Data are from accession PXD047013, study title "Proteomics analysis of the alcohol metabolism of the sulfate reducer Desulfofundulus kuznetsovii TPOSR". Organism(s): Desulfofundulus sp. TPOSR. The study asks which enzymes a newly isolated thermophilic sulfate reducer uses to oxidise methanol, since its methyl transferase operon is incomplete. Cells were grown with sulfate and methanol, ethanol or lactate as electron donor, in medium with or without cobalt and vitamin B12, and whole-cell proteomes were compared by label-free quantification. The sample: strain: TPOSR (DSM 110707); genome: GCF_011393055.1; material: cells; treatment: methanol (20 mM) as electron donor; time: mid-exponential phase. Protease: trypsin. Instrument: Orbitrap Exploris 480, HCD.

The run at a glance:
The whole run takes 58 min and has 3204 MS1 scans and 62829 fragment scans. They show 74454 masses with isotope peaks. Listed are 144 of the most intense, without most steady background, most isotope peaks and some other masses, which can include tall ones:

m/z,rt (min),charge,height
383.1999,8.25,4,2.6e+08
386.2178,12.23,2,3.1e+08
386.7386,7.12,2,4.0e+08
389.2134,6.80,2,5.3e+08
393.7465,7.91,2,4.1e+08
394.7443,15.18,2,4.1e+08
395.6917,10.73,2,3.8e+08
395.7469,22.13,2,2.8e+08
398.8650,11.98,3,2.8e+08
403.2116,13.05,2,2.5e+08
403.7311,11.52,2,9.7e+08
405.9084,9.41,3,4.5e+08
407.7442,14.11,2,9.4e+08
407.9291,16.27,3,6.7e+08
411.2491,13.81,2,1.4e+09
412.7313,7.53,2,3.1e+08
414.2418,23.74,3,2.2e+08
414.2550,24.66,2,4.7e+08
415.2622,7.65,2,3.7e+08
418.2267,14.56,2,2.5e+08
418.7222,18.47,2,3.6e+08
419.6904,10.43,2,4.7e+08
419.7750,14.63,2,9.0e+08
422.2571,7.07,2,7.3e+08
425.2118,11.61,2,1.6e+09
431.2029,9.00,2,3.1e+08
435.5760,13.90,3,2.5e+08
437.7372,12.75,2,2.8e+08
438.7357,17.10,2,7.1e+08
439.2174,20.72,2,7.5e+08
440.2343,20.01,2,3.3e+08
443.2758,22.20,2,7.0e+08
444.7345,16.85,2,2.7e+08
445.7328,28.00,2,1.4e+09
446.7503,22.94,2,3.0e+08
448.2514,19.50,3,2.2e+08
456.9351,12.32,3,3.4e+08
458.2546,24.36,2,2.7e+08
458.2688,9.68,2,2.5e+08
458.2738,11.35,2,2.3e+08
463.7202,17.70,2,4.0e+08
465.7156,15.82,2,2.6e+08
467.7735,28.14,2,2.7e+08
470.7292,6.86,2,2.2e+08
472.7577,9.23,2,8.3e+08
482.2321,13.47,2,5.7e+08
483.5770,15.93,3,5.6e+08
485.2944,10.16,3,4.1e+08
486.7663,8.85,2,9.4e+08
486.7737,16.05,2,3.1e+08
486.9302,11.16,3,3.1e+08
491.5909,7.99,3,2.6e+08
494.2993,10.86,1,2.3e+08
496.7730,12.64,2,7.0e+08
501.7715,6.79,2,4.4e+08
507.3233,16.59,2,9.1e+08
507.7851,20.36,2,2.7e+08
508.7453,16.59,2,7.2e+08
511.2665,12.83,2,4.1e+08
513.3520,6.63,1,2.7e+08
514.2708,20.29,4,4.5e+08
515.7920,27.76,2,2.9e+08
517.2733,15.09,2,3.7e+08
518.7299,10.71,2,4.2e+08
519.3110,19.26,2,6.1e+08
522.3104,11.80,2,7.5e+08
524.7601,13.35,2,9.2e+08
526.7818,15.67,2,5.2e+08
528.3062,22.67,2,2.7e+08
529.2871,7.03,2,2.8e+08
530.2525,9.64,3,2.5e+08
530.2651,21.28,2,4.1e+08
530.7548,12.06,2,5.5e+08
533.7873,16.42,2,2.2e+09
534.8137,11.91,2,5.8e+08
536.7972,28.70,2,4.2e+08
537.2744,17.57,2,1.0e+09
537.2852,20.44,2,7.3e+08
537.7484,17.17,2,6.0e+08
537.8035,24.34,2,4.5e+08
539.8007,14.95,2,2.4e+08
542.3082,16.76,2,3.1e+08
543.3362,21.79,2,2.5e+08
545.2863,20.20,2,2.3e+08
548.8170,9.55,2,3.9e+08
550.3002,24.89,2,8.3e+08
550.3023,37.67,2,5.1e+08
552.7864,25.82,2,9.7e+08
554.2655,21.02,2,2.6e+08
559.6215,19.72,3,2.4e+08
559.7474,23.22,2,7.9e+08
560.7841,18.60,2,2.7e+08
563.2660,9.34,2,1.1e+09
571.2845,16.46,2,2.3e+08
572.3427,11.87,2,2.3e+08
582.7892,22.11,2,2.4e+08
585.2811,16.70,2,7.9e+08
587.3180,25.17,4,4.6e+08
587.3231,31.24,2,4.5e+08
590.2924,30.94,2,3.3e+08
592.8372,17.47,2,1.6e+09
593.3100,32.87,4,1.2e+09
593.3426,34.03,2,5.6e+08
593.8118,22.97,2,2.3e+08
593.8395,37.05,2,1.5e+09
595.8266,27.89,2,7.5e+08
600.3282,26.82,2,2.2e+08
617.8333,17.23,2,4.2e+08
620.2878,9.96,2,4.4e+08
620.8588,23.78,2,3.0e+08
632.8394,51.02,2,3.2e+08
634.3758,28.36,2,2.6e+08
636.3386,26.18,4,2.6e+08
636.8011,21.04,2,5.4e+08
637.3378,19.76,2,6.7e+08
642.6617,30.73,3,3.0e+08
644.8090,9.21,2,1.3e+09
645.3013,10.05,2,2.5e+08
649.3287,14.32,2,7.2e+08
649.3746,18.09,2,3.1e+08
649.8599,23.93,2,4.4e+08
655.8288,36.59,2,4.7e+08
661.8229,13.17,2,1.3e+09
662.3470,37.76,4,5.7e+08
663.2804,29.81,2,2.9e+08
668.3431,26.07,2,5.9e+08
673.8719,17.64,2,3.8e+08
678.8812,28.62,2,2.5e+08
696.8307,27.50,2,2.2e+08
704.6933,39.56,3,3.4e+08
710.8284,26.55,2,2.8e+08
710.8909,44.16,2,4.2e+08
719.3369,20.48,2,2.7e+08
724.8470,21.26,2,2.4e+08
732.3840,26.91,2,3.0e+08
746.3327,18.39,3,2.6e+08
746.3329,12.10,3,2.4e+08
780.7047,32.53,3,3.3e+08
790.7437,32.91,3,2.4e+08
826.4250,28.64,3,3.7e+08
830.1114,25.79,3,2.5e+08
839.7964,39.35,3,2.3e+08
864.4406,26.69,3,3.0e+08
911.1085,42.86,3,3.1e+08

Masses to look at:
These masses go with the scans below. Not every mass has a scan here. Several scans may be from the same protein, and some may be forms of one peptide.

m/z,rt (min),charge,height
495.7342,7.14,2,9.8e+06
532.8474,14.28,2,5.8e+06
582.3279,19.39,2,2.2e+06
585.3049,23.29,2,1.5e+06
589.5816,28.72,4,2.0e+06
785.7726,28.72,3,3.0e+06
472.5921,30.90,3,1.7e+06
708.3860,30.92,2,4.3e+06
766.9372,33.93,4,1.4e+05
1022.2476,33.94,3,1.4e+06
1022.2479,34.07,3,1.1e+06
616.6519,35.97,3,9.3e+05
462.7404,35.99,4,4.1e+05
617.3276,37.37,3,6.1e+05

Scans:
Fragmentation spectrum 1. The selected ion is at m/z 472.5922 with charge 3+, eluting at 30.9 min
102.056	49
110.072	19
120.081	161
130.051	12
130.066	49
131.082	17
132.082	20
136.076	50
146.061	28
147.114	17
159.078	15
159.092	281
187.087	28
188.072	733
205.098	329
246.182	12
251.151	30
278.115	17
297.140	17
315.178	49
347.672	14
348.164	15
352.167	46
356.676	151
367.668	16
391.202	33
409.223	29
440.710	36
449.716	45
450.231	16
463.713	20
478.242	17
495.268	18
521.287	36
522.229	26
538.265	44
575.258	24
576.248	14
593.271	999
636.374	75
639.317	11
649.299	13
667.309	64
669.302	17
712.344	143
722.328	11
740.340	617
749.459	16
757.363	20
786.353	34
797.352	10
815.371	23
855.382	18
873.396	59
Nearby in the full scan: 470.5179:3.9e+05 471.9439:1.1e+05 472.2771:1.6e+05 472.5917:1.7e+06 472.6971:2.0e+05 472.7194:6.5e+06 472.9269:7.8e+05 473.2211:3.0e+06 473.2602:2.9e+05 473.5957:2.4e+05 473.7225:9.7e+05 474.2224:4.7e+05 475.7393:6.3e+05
Peak labels:
- y1, 147.114
- y2, 246.182
- y5, 636.374
- y6, 749.459
- b2, 251.151
- b4, 409.223
- b5, 538.265
- b6, 667.309
- y8-H2O++, 495.268
- b6-H2O, 649.299
- a6, 639.317
- Imm-E, 102.056
- Imm-H, 110.072
- Imm-Y, 136.076
Proposed sequence: HLSAEEIYNLVK
Match confidence: very likely
Source protein: Fur family transcriptional regulator, ferric uptake regulator (SAMN02745219_00622, A0A1M6CBN9, Desulfofundulus thermosubterraneus)

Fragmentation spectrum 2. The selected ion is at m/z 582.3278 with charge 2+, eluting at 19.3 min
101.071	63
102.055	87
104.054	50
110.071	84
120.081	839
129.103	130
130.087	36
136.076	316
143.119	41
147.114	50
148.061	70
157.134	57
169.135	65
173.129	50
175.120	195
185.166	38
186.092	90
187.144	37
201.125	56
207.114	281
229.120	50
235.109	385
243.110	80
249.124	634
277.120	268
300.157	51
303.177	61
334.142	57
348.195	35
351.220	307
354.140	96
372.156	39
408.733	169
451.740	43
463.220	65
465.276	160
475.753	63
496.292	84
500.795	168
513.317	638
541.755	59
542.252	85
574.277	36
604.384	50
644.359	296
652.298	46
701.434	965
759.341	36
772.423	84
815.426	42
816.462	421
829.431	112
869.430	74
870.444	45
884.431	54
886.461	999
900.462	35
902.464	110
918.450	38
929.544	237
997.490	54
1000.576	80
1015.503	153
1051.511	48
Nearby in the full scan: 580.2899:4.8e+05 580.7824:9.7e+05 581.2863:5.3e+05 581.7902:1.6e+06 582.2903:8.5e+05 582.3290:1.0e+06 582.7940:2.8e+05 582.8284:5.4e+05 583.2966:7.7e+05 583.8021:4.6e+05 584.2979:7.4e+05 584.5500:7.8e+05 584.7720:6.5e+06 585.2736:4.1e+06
Peak labels:
- y1, 175.120
- y5, 604.384
- y6, 701.434
- y6++, 351.220
- y7, 816.462
- y7++, 408.733
- y8, 929.544
- y8++, 465.276
- y9, 1000.576
- y9++, 500.795
- b2, 235.109
- b3, 348.195
- b4, 463.220
- a2, 207.114
- int(AID), 300.157
- Imm-Y, 136.076
Proposed sequence: YAIDPSKITR
Match confidence: near certain
Source protein: dTDP-glucose 4,6-dehydratase (SAMN02745219_01296, A0A1M6EVK8, Desulfofundulus thermosubterraneus)

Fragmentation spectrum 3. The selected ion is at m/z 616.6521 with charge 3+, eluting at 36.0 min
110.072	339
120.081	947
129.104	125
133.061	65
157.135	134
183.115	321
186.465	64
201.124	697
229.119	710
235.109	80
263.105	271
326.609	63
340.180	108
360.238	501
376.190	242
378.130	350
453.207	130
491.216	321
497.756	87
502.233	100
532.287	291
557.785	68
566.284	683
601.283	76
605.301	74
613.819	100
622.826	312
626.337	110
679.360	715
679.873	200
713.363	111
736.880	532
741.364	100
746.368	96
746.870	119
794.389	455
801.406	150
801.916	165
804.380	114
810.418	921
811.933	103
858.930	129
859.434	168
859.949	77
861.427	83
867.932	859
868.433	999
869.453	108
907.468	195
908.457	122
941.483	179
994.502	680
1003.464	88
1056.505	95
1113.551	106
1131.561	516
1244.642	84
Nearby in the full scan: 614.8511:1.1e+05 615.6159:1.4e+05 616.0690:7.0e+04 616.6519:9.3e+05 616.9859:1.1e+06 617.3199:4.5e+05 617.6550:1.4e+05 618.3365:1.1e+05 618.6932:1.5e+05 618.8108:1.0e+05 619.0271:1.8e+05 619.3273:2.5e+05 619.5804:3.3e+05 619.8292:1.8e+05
Peak labels:
- y3, 360.238
- y5, 532.287
- y6, 679.360
- y6++, 340.180
- y7, 794.389
- y8, 907.468
- y9, 994.502
- y9++, 497.756
- y10, 1131.561
- y10++, 566.284
- y11, 1244.642
- y11++, 622.826
- y13++, 736.880
- y14++, 810.418
- y15++, 867.932
- b2, 229.119
- b3, 376.190
- b4, 491.216
- b8, 941.483
- y1-H2O, 129.104
- y10-H2O, 1113.551
- y11-H2O++, 613.819
- y14-H2O++, 801.406
- y15-H2O++, 858.930
- a2, 201.124
- int(DF-CO), 235.109
- int(DF), 263.105
- int(DFD), 378.130
- Imm-H, 110.072
- Imm-F, 120.081
- y15-H2O++ isotope, 859.434
- y15++ isotope, 868.433
Proposed sequence: LDFDIIHSIDFGDGRK
Match confidence: near certain
Source protein: Fur family transcriptional regulator, ferric uptake regulator (SAMN02745219_00622, A0A1M6CBN9, Desulfofundulus thermosubterraneus)

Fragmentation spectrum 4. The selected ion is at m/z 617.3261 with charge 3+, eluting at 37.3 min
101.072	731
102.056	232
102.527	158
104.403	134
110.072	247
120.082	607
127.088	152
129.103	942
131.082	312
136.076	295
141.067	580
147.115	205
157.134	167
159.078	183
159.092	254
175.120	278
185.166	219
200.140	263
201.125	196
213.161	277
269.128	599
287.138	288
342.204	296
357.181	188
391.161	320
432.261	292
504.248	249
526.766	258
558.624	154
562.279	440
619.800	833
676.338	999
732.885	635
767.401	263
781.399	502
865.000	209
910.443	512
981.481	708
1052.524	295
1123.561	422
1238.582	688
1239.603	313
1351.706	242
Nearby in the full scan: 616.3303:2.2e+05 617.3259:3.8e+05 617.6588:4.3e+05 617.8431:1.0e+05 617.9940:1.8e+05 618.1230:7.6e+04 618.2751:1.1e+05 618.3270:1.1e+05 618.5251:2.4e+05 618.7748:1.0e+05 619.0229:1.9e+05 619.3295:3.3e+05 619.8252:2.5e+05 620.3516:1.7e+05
Peak labels:
- y1, 175.120
- y3, 432.261
- y5, 781.399
- y6, 910.443
- y7, 981.481
- y8, 1052.524
- y8++, 526.766
- y9, 1123.561
- y9++, 562.279
- y10, 1238.582
- y10++, 619.800
- y11++, 676.338
- y12++, 732.885
- b2, 159.078
- b3, 287.138
- b2-H2O, 141.067
- b3-H2O, 269.128
- a2, 131.082
- int(VL-CO), 185.166
- int(VL), 213.161
- int(LLD), 342.204
- Imm-Q, 101.072
- Imm-E, 102.056
- Imm-Y, 136.076
- Imm-W, 159.092
Proposed sequence: GTQVLLDAAAEYWKD(+14.02)R
Match confidence: likely
Alternatives: GTQVLLDAAAEYWK(+14.02)DR (long shot)
Source protein: dTDP-glucose 4,6-dehydratase (SAMN02745219_01296, A0A1M6EVK8, Desulfofundulus thermosubterraneus)

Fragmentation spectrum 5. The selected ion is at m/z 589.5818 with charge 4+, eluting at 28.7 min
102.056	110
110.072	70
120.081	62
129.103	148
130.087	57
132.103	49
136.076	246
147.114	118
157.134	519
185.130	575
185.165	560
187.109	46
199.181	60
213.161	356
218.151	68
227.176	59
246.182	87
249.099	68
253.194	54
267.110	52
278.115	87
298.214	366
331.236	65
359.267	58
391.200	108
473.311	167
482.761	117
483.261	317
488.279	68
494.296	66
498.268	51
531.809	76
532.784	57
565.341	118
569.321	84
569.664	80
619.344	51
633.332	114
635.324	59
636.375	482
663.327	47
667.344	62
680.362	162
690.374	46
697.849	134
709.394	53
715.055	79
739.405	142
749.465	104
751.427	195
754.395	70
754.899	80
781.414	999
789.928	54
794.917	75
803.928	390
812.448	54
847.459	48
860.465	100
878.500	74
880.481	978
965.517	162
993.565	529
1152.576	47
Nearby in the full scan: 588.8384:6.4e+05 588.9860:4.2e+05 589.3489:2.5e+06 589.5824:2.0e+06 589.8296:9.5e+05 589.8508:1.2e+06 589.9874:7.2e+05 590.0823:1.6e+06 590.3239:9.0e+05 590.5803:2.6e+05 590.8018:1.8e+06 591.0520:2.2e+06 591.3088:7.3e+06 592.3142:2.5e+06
Against scan 1, this peptide measures about 939.54 Da heavier. Recurring here: that scan's y1, y2, y5 and y6.
Peak labels:
- y1, 147.114
- y2, 246.182
- y3, 359.267
- y4, 473.311
- y5, 636.375
- y6, 749.465
- y7, 878.500
- y18+++, 715.055
- b2, 213.161
- b7, 812.448
- b13++, 739.405
- b14++, 803.928
- b15++, 860.465
- y1-H2O, 129.103
- y1-NH3, 130.087
- y5-NH3, 619.344
- b14-H2O++, 794.917
- a2, 185.165
- int(IYN), 391.200
- Imm-E, 102.056
- Imm-H, 110.072
- Imm-Y, 136.076
Proposed sequence: VLLENKDKHLSAEEIYNLVK
Match confidence: near certain
Source protein: Fur family transcriptional regulator, ferric uptake regulator (SAMN02745219_00622, A0A1M6CBN9, Desulfofundulus thermosubterraneus)

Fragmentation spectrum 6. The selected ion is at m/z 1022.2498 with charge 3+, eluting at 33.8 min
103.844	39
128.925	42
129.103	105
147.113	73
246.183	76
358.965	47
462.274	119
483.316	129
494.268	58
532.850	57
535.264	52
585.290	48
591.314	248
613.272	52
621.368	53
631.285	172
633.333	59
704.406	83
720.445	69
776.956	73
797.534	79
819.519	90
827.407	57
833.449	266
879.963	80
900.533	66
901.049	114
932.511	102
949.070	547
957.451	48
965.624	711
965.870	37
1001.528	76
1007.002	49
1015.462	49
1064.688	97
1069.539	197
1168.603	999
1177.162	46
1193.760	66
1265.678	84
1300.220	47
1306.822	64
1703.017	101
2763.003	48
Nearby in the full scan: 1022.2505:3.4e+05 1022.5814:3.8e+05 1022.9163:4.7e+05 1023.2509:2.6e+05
Peak labels:
- y1, 147.113
- y2, 246.183
- y7, 797.534
- y9, 965.624
- y9++, 483.316
- y10, 1064.688
- y10++, 532.850
- y12, 1306.822
- y16, 1703.017
- y17++, 900.533
- y18++, 949.070
- b6, 631.285
- b8, 827.407
- b10, 1069.539
- b10++, 535.264
- b11, 1168.603
- b12, 1265.678
- b12++, 633.333
- b17++, 879.963
- y1-H2O, 129.103
- b6-H2O, 613.272
- int(PPPGL), 462.274
- int(PPPGLE), 591.314
Proposed sequence: SVGYSHPVEIVPPPGLEIEVPAPNKIVVK
Match confidence: very likely
Source protein: Large ribosomal subunit protein uL6 (rplF, A0A1M6G997, Desulfofundulus thermosubterraneus)

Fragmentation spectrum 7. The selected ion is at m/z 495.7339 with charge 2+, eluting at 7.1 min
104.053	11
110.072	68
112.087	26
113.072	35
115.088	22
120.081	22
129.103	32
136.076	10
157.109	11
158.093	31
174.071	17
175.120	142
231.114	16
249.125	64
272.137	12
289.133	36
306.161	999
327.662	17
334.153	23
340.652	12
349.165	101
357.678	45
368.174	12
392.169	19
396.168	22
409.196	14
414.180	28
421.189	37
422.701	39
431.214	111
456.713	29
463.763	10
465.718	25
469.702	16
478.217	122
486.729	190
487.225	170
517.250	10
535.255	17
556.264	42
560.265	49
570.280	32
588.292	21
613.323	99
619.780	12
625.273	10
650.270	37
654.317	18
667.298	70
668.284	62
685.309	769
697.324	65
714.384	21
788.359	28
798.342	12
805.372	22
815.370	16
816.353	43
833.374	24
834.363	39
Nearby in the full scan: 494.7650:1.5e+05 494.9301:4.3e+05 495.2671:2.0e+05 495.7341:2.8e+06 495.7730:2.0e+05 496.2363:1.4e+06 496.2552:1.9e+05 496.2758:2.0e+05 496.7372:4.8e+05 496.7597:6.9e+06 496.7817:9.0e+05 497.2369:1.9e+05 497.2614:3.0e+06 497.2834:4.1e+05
Peak labels:
- y1, 175.120
- y2, 306.161
- y3, 421.189
- y5++, 357.678
- y6++, 431.214
- b3, 414.180
- b4, 570.280
- b5, 685.309
- b6, 816.353
- y1-H2O, 157.109
- y1-NH3, 158.093
- y2-NH3, 289.133
- y4-NH3, 560.265
- y5-NH3, 697.324
- y5-NH3++, 349.165
- y6-NH3++, 422.701
- b3-H2O, 396.168
- b5-H2O, 667.298
- b5-NH3, 668.284
- b5-H2O++, 334.153
- b6-H2O, 798.342
- a2, 249.125
- a6, 788.359
- precursor-H2O++, 486.729
- precursor-NH3++, 487.225
- int(RD), 272.137
- int(HRD), 409.196
- int(FHRD), 556.264
- Imm-M, 104.053
- Imm-H, 110.072
- Imm-R-NH3, 112.087
- Imm-F, 120.081
Proposed sequence: EFHRDMR
Match confidence: near certain
Source protein: Large ribosomal subunit protein uL6 (rplF, A0A1M6G997, Desulfofundulus thermosubterraneus)

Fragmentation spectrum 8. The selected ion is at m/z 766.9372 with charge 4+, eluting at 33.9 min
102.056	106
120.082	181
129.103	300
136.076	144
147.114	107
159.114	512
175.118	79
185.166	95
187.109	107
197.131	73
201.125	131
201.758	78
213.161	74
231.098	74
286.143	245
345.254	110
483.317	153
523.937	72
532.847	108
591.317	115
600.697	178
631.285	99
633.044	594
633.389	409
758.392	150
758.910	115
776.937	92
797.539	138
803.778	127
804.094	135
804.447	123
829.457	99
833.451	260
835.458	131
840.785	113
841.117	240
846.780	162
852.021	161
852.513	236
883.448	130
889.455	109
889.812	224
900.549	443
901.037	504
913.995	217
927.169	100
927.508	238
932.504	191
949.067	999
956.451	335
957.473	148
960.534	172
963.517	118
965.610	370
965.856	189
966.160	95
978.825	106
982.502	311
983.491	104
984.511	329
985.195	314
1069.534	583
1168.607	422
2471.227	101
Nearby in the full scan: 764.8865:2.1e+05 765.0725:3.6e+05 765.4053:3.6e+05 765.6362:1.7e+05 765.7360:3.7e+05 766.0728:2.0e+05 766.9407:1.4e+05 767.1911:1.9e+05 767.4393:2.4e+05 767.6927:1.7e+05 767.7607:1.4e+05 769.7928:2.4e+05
Same neutral mass as scan 6, at another charge and at about the same time. Shared peaks include scan 6's b11, y1, y7, y9, y9++, y10++, y17++ and y18++.
Peak labels:
- y1, 147.114
- y3, 345.254
- y7, 797.539
- y9, 965.610
- y9++, 483.317
- y10++, 532.847
- y16++, 852.021
- y17++, 900.549
- y17+++, 600.697
- y18++, 949.067
- y18+++, 633.044
- b2, 187.109
- b6, 631.285
- b9, 956.451
- b10, 1069.534
- b11, 1168.607
- b15++, 758.910
- y1-H2O, 129.103
- b18-H2O++, 927.508
- a2, 159.114
- int(IV-CO), 185.166
- int(PV), 197.131
- int(IV), 213.161
- int(PPPGLE), 591.317
- Imm-E, 102.056
- Imm-Y, 136.076
Proposed sequence: SVGYSHPVEIVPPPGLEIEVPAPNKIVVK
Match confidence: very likely
Source protein: Large ribosomal subunit protein uL6 (rplF, A0A1M6G997, Desulfofundulus thermosubterraneus)

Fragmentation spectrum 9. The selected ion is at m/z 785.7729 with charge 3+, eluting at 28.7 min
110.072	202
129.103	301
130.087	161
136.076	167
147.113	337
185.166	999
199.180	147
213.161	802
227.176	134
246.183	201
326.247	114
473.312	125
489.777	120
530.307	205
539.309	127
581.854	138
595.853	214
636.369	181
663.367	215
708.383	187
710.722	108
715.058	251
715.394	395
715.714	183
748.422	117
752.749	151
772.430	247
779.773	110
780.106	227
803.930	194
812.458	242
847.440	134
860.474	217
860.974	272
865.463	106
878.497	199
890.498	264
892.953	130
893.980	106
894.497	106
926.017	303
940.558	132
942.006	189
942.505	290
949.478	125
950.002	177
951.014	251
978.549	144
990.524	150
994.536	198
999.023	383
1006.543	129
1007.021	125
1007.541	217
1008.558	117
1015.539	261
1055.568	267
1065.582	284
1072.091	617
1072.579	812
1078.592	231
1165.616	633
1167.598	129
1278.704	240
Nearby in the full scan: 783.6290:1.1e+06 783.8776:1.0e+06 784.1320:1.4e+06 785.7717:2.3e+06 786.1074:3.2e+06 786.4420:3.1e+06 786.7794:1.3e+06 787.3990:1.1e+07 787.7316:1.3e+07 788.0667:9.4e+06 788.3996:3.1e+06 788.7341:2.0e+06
The same neutral mass as scan 5, in a different charge state and at about the same time. Shared peaks include scan 5's b14++, b15++, y1, y2, y4, y5, y7 and y18+++.
Peak labels:
- y1, 147.113
- y2, 246.183
- y4, 473.312
- y5, 636.369
- y7, 878.497
- y8, 1007.541
- y9, 1078.592
- y10, 1165.616
- y11, 1278.704
- y12++, 708.383
- y13++, 772.430
- y15++, 893.980
- y16++, 951.014
- y17++, 1015.539
- y18++, 1072.091
- y18+++, 715.058
- y19+++, 752.749
- b2, 213.161
- b3, 326.247
- b7, 812.458
- b8, 940.558
- b9++, 539.309
- b10++, 595.853
- b14++, 803.930
- b15++, 860.474
- b16++, 942.006
- b17++, 999.023
- b18++, 1055.568
- y1-H2O, 129.103
- y1-NH3, 130.087
- y8-NH3, 990.524
- y16-NH3++, 942.505
- y17-H2O++, 1006.543
- y17-NH3++, 1007.021
- b9-H2O++, 530.307
- a2, 185.166
- precursor-H2O+++, 779.773
- precursor-NH3+++, 780.106
- int(LL-CO), 199.180
- int(LL), 227.176
- Imm-H, 110.072
- Imm-Y, 136.076
- y18+++ isotope, 715.394
- b15++ isotope, 860.974
Proposed sequence: VLLENKDKHLSAEEIYNLVK
Match confidence: near certain
Source protein: Fur family transcriptional regulator, ferric uptake regulator (SAMN02745219_00622, A0A1M6CBN9, Desulfofundulus thermosubterraneus)

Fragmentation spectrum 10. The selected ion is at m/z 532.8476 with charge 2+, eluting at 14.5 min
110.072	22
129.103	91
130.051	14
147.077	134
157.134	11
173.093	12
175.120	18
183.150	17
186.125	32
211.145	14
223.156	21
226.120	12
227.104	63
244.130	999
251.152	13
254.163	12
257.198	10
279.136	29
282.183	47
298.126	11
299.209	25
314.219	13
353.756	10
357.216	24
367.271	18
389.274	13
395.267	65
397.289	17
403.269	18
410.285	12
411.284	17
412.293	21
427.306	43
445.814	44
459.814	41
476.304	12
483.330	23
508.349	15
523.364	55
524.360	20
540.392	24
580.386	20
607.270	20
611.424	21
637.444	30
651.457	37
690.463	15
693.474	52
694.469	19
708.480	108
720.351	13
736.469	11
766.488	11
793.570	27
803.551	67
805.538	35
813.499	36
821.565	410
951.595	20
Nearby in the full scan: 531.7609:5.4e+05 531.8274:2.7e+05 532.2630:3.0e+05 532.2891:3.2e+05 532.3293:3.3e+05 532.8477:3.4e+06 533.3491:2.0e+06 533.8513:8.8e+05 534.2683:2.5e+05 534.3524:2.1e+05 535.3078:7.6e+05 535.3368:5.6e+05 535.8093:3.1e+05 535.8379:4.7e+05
Peak labels:
- y1, 147.077
- y2, 244.130
- y3, 357.216
- y7, 766.488
- y9, 951.595
- y9++, 476.304
- b3, 299.209
- b4, 427.306
- b5, 524.360
- b6, 637.444
- b7, 708.480
- b8, 821.565
- b8++, 411.284
- b9++, 459.814
- y1-NH3, 130.051
- y2-H2O, 226.120
- y2-NH3, 227.104
- b3-NH3, 282.183
- b7-H2O, 690.463
- b8-H2O, 803.551
- a8, 793.570
- int(PI-CO), 183.150
- int(GK), 186.125
- int(PI), 211.145
- int(KK), 257.198
- int(GKK), 314.219
- int(PIAL), 395.267
Proposed sequence: IGKKPIALPQ
Match confidence: near certain
Source protein: Large ribosomal subunit protein uL6 (rplF, A0A1M6G997, Desulfofundulus thermosubterraneus)

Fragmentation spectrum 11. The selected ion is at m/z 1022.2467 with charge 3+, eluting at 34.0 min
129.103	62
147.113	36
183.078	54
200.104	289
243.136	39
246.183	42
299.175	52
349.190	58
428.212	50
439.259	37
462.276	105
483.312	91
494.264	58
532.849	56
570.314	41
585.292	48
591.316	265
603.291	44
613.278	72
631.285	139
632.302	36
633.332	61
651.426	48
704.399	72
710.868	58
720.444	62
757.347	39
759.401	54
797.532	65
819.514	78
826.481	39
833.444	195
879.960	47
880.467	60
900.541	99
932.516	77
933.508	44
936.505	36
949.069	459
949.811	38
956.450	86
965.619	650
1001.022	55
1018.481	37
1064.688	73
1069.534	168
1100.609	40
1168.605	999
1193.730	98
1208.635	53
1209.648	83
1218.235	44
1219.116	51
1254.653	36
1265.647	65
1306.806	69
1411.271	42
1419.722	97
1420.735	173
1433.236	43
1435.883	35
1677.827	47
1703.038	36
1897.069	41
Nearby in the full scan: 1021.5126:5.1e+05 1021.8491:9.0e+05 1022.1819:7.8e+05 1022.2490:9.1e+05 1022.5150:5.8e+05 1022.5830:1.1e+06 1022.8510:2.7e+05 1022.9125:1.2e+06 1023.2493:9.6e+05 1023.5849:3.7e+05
Same neutral mass as scan 8, in a different charge state and at about the same time. Recurring here: that scan's b11, y1, y7, y9, y9++, y10++, y17++ and y18++.
Peak labels:
- y1, 147.113
- y2, 246.183
- y7, 797.532
- y9, 965.619
- y9++, 483.312
- y10, 1064.688
- y10++, 532.849
- y11, 1193.730
- y12, 1306.806
- y17++, 900.541
- y18++, 949.069
- b6, 631.285
- b9, 956.450
- b10, 1069.534
- b11, 1168.605
- b12, 1265.647
- b12++, 633.332
- b17++, 879.960
- b18++, 936.505
- b19++, 1001.022
- y1-H2O, 129.103
- b6-H2O, 613.278
- a6, 603.291
- int(EI), 243.136
- int(PPPG), 349.190
- int(PVEI), 439.259
- int(PPPGL), 462.276
- int(PPGLE), 494.264
- int(PPPGLE), 591.316
- int(PNKIVV), 651.426
- b17++ isotope, 880.467
Proposed sequence: SVGYSHPVEIVPPPGLEIEVPAPNKIVVK
Match confidence: near certain
Source protein: Large ribosomal subunit protein uL6 (rplF, A0A1M6G997, Desulfofundulus thermosubterraneus)

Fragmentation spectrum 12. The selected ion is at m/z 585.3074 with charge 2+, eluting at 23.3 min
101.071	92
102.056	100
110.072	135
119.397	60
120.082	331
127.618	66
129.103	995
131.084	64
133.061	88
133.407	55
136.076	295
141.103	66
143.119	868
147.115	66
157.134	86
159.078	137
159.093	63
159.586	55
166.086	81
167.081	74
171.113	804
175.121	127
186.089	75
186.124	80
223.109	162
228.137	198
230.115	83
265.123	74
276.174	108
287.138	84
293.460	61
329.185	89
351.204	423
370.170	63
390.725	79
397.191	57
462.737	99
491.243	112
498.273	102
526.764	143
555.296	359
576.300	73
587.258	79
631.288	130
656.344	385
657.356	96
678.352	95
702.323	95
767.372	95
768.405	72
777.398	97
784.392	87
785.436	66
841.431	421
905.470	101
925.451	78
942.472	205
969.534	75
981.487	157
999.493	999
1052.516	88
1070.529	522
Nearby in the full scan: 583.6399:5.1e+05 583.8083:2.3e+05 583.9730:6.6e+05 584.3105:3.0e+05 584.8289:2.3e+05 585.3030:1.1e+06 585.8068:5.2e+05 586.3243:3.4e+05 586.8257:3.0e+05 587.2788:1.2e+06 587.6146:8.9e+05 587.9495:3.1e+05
Peak labels:
- y1, 166.086
- y2, 223.109
- y3, 351.204
- y4, 498.273
- y5, 555.296
- y6, 656.344
- y7, 784.392
- y8, 841.431
- y9, 942.472
- y10, 999.493
- y11, 1070.529
- b2, 171.113
- b3, 228.137
- b4, 329.185
- y7-NH3, 767.372
- y9-NH3, 925.451
- y9-H2O++, 462.737
- y10-H2O, 981.487
- y10-H2O++, 491.243
- y11-H2O, 1052.516
- y11-H2O++, 526.764
- a2, 143.119
- precursor-H2O++, 576.300
- int(GT-CO), 131.084
- int(GT), 159.078
- int(GQ), 186.089
- int(KG), 186.124
- int(QT), 230.115
- int(FK), 276.174
- int(TGQ), 287.138
- Imm-Q, 101.071
- Imm-F, 120.082
Proposed sequence: VAGTGQTGFKGF
Match confidence: near certain
Source protein: CoA-substrate-specific enzyme activase, putative (SAMN02745219_03170, A0A1M6LK93, Desulfofundulus thermosubterraneus)

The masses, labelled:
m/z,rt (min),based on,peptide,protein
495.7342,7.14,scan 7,EFHRDMR,rplF
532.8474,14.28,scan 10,IGKKPIALPQ,rplF
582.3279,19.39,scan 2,YAIDPSKITR,"dTDP-glucose 4,6-dehydratase (A0A1M6EVK8)"
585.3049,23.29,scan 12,VAGTGQTGFKGF,"CoA-substrate-specific enzyme activase, putative (A0A1M6LK93)"
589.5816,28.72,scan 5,VLLENKDKHLSAEEIYNLVK,"Fur family transcriptional regulator, ferric uptake regulator (A0A1M6CBN9)"
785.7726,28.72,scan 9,VLLENKDKHLSAEEIYNLVK,"Fur family transcriptional regulator, ferric uptake regulator (A0A1M6CBN9)"
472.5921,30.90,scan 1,HLSAEEIYNLVK,"Fur family transcriptional regulator, ferric uptake regulator (A0A1M6CBN9)"
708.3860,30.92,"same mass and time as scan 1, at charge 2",HLSAEEIYNLVK,"Fur family transcriptional regulator, ferric uptake regulator (A0A1M6CBN9)"
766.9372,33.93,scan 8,SVGYSHPVEIVPPPGLEIEVPAPNKIVVK,rplF
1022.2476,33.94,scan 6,SVGYSHPVEIVPPPGLEIEVPAPNKIVVK,rplF
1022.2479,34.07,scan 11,SVGYSHPVEIVPPPGLEIEVPAPNKIVVK,rplF
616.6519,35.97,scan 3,LDFDIIHSIDFGDGRK,"Fur family transcriptional regulator, ferric uptake regulator (A0A1M6CBN9)"
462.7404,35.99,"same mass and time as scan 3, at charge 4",LDFDIIHSIDFGDGRK,"Fur family transcriptional regulator, ferric uptake regulator (A0A1M6CBN9)"
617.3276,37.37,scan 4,GTQVLLDAAAEYWKD(+14.02)R (site uncertain),"dTDP-glucose 4,6-dehydratase (A0A1M6EVK8)"

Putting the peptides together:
- Scans 1, 3, 5 and 9: 3 peptides of Fur family transcriptional regulator, ferric uptake regulator (SAMN02745219_00622, A0A1M6CBN9, Desulfofundulus thermosubterraneus). These scans cover residues 29-48 and 67-82 of its 149 residues.
- Scans 2 and 4: 2 peptides of dTDP-glucose 4,6-dehydratase (SAMN02745219_01296, A0A1M6EVK8, Desulfofundulus thermosubterraneus). These scans cover residues 103-118 and 293-302 of its 351 residues.
- Scans 6, 7, 8, 10 and 11: 3 peptides of Large ribosomal subunit protein uL6 (rplF, A0A1M6G997, Desulfofundulus thermosubterraneus). These scans cover residues 4-13, 36-42 and 107-135 of its 183 residues.